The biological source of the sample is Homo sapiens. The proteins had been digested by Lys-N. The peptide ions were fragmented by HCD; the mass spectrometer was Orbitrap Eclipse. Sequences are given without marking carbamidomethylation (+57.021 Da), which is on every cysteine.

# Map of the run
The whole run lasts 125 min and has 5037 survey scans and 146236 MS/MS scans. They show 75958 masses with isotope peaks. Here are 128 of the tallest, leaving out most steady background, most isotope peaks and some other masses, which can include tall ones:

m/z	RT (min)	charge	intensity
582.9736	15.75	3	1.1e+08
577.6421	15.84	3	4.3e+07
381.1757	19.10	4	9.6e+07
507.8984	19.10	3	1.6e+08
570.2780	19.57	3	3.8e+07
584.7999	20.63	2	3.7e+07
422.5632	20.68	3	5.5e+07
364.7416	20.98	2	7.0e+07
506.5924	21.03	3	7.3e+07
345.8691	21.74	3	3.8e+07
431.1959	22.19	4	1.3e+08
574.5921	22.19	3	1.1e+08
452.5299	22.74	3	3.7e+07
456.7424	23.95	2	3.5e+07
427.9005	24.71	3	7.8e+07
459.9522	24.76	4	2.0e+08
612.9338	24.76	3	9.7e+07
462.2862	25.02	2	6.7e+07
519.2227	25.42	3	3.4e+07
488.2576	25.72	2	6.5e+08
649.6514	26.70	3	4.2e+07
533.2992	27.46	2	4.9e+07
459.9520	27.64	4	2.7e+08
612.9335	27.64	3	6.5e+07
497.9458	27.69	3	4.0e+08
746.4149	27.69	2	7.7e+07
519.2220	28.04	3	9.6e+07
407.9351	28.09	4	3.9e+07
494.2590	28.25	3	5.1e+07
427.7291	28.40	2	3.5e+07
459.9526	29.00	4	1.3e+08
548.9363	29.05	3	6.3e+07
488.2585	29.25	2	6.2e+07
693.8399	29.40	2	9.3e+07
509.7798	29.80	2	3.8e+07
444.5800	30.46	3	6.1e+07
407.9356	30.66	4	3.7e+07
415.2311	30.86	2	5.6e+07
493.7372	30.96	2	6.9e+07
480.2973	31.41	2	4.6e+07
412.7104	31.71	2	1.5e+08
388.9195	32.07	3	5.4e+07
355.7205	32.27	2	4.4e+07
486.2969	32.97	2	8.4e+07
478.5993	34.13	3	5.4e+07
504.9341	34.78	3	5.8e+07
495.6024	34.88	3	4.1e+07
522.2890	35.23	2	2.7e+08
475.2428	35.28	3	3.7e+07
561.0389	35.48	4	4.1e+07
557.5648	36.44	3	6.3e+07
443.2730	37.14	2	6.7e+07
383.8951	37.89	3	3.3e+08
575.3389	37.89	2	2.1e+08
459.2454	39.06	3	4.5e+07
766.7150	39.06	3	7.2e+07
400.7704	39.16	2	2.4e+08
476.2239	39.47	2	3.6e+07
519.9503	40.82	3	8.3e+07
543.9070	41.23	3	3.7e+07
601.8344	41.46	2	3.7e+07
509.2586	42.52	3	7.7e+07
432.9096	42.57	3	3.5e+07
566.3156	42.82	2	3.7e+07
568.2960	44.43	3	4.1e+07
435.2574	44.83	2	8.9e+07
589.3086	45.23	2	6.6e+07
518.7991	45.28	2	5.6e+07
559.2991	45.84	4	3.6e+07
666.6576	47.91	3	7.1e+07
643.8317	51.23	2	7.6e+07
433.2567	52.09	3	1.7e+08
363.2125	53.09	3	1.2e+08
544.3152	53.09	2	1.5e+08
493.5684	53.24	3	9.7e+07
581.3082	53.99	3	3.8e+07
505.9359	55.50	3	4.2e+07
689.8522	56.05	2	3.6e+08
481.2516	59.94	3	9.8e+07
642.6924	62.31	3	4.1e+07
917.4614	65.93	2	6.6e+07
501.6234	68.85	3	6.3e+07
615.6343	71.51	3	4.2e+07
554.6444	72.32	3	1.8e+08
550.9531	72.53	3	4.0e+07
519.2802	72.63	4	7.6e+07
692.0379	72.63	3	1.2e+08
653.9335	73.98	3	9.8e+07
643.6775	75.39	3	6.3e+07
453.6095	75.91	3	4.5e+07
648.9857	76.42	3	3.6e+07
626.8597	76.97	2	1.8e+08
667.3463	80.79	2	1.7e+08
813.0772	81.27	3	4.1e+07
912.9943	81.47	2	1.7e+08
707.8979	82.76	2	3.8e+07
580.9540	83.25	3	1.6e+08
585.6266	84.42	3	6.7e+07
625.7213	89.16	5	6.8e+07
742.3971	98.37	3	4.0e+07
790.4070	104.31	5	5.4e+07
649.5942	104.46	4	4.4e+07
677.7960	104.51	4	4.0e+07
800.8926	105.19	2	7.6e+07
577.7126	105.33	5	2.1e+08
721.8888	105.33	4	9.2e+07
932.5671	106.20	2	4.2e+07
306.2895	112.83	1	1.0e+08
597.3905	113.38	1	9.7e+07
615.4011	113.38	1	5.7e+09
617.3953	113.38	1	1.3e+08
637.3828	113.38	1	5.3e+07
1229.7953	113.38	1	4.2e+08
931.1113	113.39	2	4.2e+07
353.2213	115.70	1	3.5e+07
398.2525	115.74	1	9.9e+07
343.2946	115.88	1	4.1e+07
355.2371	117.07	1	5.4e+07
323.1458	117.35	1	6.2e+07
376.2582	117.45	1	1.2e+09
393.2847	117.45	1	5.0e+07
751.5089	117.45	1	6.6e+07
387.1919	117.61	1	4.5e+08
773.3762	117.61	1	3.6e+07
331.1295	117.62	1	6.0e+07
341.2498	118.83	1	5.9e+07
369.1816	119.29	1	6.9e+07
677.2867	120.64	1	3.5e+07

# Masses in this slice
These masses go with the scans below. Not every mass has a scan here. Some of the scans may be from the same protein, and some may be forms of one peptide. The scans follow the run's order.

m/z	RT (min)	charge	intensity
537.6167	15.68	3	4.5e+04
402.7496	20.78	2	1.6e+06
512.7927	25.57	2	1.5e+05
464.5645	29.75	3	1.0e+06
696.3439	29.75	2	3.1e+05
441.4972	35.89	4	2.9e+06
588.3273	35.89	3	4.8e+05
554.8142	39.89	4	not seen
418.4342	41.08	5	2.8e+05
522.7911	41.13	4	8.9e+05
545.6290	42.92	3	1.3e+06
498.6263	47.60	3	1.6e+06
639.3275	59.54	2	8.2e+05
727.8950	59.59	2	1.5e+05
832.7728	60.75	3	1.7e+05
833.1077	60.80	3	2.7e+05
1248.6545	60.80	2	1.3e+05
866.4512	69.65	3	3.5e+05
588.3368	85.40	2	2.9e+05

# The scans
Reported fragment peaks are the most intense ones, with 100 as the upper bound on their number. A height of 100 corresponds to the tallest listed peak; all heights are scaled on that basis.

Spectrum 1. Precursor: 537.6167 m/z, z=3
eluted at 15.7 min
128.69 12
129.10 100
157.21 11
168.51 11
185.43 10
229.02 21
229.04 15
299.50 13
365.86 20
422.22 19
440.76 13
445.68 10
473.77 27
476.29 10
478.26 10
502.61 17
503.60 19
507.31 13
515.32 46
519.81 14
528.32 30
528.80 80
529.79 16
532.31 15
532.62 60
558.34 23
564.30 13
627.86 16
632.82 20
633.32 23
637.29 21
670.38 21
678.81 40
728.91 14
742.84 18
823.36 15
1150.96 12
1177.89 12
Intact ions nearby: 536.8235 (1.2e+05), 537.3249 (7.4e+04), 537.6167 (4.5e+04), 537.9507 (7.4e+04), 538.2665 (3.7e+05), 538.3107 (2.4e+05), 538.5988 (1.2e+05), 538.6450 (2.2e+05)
Ion assignments: no assignments
Proposed sequence: no reliable match

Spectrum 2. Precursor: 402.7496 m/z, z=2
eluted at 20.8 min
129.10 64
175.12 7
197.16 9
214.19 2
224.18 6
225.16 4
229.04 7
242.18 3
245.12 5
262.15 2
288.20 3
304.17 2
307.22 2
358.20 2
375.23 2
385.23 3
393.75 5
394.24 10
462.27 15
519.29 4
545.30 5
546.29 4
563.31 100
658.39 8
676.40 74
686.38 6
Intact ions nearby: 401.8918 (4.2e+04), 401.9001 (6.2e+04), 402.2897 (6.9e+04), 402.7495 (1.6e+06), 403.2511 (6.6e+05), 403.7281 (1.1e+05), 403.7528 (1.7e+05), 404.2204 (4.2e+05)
Ion assignments: y1 (175.12), y2 (262.15), y3 (375.23), y4 (462.27), y5 (563.31), y6 (676.40), b2 (242.18), y2-NH3 (245.12), y5-H2O (545.30), y6-H2O (658.39), b2-H2O (224.18), b2-NH3 (225.16), a2 (214.19), precursor-H2O++ (393.75), precursor-NH3++ (394.24)
Proposed sequence: KLTSLSR, 0.99
From: BDNF/NT-3 growth factors receptor (NTRK2, Q16620)

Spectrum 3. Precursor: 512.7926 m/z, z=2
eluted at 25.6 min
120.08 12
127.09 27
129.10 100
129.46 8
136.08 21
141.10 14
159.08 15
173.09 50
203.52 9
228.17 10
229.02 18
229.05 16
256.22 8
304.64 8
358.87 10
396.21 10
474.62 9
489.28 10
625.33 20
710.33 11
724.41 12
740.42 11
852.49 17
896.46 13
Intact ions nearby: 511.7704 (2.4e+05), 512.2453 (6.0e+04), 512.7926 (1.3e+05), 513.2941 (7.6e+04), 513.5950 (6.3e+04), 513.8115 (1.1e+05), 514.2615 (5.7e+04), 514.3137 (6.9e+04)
Ion assignments: y2 (173.09), b6 (625.33), b7 (724.41), b8 (852.49)
Proposed sequence: KGPQVDVKGP, 0.90
From: Protein AHNAK2 (AHNAK2, Q8IVF2)

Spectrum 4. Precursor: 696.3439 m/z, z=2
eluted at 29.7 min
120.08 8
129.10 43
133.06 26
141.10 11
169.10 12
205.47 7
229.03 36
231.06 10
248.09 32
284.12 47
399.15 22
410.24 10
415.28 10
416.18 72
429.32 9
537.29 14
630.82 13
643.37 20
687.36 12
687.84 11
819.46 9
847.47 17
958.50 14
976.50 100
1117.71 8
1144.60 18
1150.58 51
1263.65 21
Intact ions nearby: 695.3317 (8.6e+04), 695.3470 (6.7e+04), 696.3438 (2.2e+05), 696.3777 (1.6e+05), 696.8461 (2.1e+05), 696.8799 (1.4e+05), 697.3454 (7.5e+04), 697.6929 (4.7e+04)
Ion assignments: y1 (133.06), y2 (248.09), y4 (416.18), b6 (643.37), b8 (847.47), b9 (976.50), b10++ (537.29), b11 (1144.60), y2-NH3 (231.06), y4-NH3 (399.15), b9-H2O (958.50), int(PA-CO) (141.10), int(PA) (169.10), int(PAD) (284.12), F immonium (120.08)
Proposed sequence: KKGTVEGFEPADN, 0.99
From: Signal recognition particle 14 kDa protein (SRP14, P37108)

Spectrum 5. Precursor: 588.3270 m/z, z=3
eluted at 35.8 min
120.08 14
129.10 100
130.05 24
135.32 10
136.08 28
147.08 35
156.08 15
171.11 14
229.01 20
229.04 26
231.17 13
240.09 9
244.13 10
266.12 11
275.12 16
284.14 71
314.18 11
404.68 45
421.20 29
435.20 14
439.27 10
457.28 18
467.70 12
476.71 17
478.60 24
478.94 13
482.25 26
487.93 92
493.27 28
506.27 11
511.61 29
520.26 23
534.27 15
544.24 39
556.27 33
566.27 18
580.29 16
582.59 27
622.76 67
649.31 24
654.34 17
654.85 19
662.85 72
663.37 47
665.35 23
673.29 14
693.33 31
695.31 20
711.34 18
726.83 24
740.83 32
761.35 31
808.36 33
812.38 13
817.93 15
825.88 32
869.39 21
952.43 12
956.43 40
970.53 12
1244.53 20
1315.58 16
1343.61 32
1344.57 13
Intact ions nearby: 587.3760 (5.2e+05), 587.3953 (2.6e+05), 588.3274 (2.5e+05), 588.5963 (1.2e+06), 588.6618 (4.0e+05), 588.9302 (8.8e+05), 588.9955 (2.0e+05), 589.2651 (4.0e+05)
Ion assignments: y2 (231.17), y4 (439.27), y6 (665.35), y15++ (817.93), b2++ (129.10), b4 (457.28), b9++ (493.27), b12++ (662.85), b12-NH3++ (654.34), b12-NH3++ M+1 (654.85)
Proposed sequence: KKAEVEGKDLPEHAVL, 0.90
From: Heterogeneous nuclear ribonucleoprotein U (HNRNPU, Q00839)

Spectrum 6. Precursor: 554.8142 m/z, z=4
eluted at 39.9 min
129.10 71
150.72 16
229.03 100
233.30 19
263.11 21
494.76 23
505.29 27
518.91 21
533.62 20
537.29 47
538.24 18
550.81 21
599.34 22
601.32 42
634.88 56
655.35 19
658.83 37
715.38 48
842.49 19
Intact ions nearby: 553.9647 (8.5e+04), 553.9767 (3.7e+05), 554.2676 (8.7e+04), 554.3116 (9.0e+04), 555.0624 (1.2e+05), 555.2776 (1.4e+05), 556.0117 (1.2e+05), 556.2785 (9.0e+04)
Ion assignments: y10++ (537.29), y11++ (601.32), y12++ (658.83), y13++ (715.38), b2++ (129.10), y6-NH3 (655.35)
Proposed sequence: KKRNFILDQTNVSAAAQRR, 0.90
From: Heterogeneous nuclear ribonucleoprotein U (HNRNPU, Q00839)

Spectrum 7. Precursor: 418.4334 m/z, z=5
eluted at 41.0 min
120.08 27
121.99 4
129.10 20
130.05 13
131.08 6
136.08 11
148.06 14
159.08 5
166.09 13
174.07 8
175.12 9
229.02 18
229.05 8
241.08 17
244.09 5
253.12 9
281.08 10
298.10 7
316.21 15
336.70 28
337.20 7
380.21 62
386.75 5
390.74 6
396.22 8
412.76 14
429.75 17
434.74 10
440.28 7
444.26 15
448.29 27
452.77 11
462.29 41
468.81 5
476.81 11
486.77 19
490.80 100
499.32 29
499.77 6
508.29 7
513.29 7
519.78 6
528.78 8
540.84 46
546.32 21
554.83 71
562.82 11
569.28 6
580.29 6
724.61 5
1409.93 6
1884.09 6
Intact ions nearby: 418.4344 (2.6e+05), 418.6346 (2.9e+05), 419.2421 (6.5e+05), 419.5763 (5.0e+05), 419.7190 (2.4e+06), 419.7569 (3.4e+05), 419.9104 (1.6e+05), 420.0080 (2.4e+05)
Ion assignments: y1 (175.12), y6++ (336.70), y7++ (380.21), y8++ (429.75), y9++ (486.77), b4 (546.32), b6++ (386.75), b7++ (444.26), b8++ (508.29), y4-NH3 (513.29), y10-NH3++ (528.78), b8-NH3++ (499.77), F immonium (120.08)
Proposed sequence: KRNFILDQTNVSAAAQRR, 0.99
From: Heterogeneous nuclear ribonucleoprotein U (HNRNPU, Q00839)

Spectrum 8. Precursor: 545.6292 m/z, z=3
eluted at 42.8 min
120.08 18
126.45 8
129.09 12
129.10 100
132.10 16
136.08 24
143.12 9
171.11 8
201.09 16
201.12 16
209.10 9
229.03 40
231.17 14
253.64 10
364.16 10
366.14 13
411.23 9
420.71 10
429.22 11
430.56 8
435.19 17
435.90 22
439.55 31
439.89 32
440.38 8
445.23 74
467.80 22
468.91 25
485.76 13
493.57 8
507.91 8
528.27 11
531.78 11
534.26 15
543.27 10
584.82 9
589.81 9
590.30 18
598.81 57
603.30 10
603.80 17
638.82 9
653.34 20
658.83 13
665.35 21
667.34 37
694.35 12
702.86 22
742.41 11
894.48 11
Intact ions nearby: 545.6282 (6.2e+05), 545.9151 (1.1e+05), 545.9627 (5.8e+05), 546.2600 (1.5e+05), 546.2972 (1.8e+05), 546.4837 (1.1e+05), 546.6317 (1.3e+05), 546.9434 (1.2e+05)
Compared with scan 5, this peptide measures about 128.09 Da lighter. Shared peaks include that scan's y2 and y6. Shifted by that mass, divided by the ion's charge: that scan's b9++ to 429.22 (b8++ here), b12++ to 598.81 (b11++ here).
Ion assignments: y1 (132.10), y2 (231.17), y6 (665.35), b7 (742.41), b8++ (429.22), b9++ (485.76), b11++ (598.81), b12++ (667.34), b13++ (702.86), b4-NH3 (411.23), b8-NH3++ (420.71), b11-H2O++ (589.81), b11-NH3++ (590.30), b12-NH3++ (658.83), int(PEH) (364.16), int(PEHA) (435.19), int(PEHAV) (534.26)
Proposed sequence: KAEVEGKDLPEHAVL, 0.99
From: Heterogeneous nuclear ribonucleoprotein U (HNRNPU, Q00839)

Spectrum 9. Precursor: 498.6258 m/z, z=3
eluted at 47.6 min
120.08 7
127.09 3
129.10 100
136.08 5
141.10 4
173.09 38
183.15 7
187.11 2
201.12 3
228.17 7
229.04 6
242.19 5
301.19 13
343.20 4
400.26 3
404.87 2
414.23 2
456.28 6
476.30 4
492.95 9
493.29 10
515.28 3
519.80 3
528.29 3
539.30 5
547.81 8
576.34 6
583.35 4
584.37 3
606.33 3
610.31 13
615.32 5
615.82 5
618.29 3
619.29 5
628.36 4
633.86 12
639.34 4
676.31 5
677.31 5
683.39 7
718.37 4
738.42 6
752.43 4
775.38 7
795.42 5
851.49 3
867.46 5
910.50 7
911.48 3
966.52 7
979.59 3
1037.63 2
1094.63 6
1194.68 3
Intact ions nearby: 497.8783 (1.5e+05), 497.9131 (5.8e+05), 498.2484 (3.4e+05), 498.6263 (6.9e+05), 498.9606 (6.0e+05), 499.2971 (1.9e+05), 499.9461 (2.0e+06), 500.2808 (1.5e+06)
Ion assignments: y2 (173.09), y3 (301.19), y4 (400.26), y5 (515.28), y6 (628.36), y9 (910.50), y10++ (519.80), y11++ (576.34), y12++ (633.86), y13++ (683.39), b2 (228.17), b3 (343.20), b4 (456.28), b5 (584.37), b9 (979.59), b10 (1094.63), b10++ (547.81), y7-H2O (738.42), b10-NH3++ (539.30), precursor-NH3+++ (492.95), int(DLKG) (414.23), precursor-NH3+++ M+1 (493.29)
Proposed sequence: KVDLKGPQIDVKGP, 0.99
From: Protein AHNAK2 (AHNAK2, Q8IVF2)

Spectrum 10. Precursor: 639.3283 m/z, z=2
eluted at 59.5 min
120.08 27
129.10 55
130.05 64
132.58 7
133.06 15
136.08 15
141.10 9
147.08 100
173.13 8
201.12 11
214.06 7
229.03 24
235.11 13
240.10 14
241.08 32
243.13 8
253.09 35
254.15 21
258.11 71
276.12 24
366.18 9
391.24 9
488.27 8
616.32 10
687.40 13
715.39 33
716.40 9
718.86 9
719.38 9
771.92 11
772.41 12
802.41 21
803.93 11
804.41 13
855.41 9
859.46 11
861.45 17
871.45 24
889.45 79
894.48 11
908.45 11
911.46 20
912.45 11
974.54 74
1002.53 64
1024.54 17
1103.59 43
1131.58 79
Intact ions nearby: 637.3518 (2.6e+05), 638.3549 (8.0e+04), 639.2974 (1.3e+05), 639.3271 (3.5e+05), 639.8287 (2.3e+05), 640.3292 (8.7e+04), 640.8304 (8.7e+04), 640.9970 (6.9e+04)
Ion assignments: y1 (147.08), y2 (276.12), y9 (1103.59), b5 (616.32), b6 (715.39), b8 (889.45), b9 (1002.53), b10 (1131.58), y1-NH3 (130.05), y2-H2O (258.11), b8-H2O (871.45), a6 (687.40), a9 (974.54), int(SI) (201.12), int(IE) (243.13)
Proposed sequence: SSWRVVSSIEQ, 0.90

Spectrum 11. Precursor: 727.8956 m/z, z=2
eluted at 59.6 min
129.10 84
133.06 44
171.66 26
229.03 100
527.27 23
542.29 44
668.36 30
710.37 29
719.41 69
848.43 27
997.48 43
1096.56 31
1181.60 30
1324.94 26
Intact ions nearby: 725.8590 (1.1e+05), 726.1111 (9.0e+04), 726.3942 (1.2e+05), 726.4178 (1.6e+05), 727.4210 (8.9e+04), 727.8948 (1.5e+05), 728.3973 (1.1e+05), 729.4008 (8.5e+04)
Ion assignments: y1 (133.06), b5 (542.29), b7 (710.37), b10 (997.48), b11 (1096.56)
Proposed sequence: KENAVPATEGVLIN, 0.90
From: TSC22 domain family protein 1 (TSC22D1, Q15714)

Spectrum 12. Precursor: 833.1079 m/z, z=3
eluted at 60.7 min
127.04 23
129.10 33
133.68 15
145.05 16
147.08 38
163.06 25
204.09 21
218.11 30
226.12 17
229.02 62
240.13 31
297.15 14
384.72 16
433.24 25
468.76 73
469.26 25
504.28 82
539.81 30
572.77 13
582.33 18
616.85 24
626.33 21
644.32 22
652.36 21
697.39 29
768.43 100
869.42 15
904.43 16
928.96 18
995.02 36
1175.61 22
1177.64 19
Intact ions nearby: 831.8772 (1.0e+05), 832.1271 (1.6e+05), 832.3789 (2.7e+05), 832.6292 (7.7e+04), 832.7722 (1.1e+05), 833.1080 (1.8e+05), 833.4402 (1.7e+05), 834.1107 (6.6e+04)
Ion assignments: y1 (147.08), y2 (218.11), b10 (768.43), b10++ (384.72), b11++ (433.24), b12++ (468.76), b13++ (504.28), b14++ (539.81), b16-H2O++ (616.85), b17-H2O++ (652.36), int(AAP) (240.13)
Proposed sequence: KAAAAAAAAAPAAAATAPTTAATTAATAAQ selected as M+1, 0.90
From: Signal recognition particle 14 kDa protein (SRP14, P37108)

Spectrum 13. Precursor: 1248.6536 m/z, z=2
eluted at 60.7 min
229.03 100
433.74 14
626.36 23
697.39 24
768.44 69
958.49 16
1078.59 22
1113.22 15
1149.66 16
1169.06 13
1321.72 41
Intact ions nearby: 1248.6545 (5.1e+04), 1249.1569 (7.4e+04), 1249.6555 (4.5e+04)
Ion assignments: b8 (626.36), b9 (697.39), b10 (768.44), b14 (1078.59), b15 (1149.66), b17 (1321.72)
Proposed sequence: KAAAAAAAAAPAAAATAPTTAATTAATAAQ, 0.60
From: Signal recognition particle 14 kDa protein (SRP14, P37108), if the peptide is right

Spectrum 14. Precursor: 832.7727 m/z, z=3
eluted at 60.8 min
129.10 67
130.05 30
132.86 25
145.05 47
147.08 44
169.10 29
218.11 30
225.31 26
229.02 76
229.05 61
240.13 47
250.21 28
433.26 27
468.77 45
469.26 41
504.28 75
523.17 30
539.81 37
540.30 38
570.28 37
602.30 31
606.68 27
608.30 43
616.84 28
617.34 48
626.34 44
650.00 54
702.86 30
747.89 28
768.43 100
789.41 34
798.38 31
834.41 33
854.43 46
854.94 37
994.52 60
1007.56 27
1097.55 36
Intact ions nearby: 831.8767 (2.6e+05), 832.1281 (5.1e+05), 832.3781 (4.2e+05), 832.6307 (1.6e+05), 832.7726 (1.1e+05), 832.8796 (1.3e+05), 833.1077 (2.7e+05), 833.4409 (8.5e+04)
Ion assignments: y1 (147.08), y2 (218.11), b10 (768.43), b12++ (468.77), b13 (1007.56), b13++ (504.28), b14++ (539.81), y1-NH3 (130.05), b16-H2O++ (616.84), int(AAP) (240.13)
Proposed sequence: KAAAAAAAAAPAAAATAPTTAATTAATAAQ, 0.60
From: Signal recognition particle 14 kDa protein (SRP14, P37108), if the peptide is right

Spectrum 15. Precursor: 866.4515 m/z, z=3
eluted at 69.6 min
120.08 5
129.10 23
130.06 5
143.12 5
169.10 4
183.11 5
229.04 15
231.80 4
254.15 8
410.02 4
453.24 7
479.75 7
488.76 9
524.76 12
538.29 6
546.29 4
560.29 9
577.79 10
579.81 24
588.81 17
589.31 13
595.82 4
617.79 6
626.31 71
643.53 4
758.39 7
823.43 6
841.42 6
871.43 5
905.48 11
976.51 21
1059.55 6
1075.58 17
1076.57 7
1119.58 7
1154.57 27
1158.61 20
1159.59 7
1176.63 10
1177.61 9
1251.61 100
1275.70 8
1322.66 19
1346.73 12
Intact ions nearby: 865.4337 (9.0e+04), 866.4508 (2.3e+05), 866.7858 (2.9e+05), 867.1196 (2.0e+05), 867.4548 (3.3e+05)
Ion assignments: y12 (1154.57), y12++ (577.79), y13 (1251.61), y13++ (626.31), y14 (1322.66), y23++ (1119.58), b8 (758.39), b9 (905.48), b9++ (453.24), b10 (976.51), b10++ (488.76), b11 (1075.58), b11++ (538.29), b12 (1176.63), b12++ (588.81), b13 (1275.70), b14 (1346.73), y13-NH3++ (617.79), b10-H2O++ (479.75), b12-H2O (1158.61), b12-NH3 (1159.59), b12-H2O++ (579.81), int(AP) (169.10), int(PTSLF) (546.29), F immonium (120.08)
Proposed sequence: KSSGPTSLFAVTVAPPGARQGQQQAGG, 0.90
From: Heterogeneous nuclear ribonucleoprotein U (HNRNPU, Q00839)

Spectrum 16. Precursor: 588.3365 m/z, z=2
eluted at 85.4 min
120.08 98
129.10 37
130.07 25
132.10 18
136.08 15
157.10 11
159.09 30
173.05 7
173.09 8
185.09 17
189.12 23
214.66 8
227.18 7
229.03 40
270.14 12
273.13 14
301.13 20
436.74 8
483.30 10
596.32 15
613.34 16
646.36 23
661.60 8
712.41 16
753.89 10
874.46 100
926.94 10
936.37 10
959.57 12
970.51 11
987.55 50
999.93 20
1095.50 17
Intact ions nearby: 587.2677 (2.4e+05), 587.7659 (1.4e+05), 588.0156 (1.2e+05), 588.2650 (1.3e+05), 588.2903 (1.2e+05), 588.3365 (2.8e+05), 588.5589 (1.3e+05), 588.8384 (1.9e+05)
Ion assignments: y2 (189.12), b5 (483.30), b6 (646.36), b8 (874.46), b9 (987.55), b3-NH3 (270.14), Y immonium (136.08)
Proposed sequence: KASPVYLDILG, 0.90
From: BDNF/NT-3 growth factors receptor (NTRK2, Q16620)

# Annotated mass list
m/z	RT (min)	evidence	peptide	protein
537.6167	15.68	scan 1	unknown	-
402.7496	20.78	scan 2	KLTSLSR	NTRK2
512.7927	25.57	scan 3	KGPQVDVKGP	AHNAK2
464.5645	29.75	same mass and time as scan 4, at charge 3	KKGTVEGFEPADN	SRP14
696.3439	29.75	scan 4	KKGTVEGFEPADN	SRP14
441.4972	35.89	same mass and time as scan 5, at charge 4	KKAEVEGKDLPEHAVL	HNRNPU
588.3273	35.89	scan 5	KKAEVEGKDLPEHAVL	HNRNPU
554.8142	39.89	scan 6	KKRNFILDQTNVSAAAQRR	HNRNPU
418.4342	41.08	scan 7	KRNFILDQTNVSAAAQRR	HNRNPU
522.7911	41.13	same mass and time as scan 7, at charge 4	KRNFILDQTNVSAAAQRR	HNRNPU
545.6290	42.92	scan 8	KAEVEGKDLPEHAVL	HNRNPU
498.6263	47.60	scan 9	KVDLKGPQIDVKGP	AHNAK2
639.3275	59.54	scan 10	SSWRVVSSIEQ	-
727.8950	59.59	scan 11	KENAVPATEGVLIN	TSC22D1
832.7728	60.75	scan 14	KAAAAAAAAAPAAAATAPTTAATTAATAAQ (uncertain)	SRP14, if the peptide is right
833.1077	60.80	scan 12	KAAAAAAAAAPAAAATAPTTAATTAATAAQ selected as M+1	SRP14
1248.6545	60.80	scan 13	KAAAAAAAAAPAAAATAPTTAATTAATAAQ (uncertain)	SRP14, if the peptide is right
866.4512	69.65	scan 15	KSSGPTSLFAVTVAPPGARQGQQQAGG	HNRNPU
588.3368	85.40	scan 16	KASPVYLDILG	NTRK2

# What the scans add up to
- Scans 2 and 16: 2 peptides of BDNF/NT-3 growth factors receptor (NTRK2, Q16620). These scans cover residues 126-132 and 812-822 of its 822 residues.
- Scans 3 and 9: 2 peptides of Protein AHNAK2 (AHNAK2, Q8IVF2). These scans cover residues 928-941 and 1097-1106 of its 5795 residues.
- Scans 4 and 12: 2 peptides of Signal recognition particle 14 kDa protein (SRP14, P37108). These scans cover residues 42-54 and 107-136 of its 136 residues. Scans 13 and 14 may belong here too.
- Scans 5, 6, 7, 8 and 15: 5 peptides of Heterogeneous nuclear ribonucleoprotein U (HNRNPU, Q00839). These scans cover residues 186-212, 573-591 and 619-634 of its 825 residues.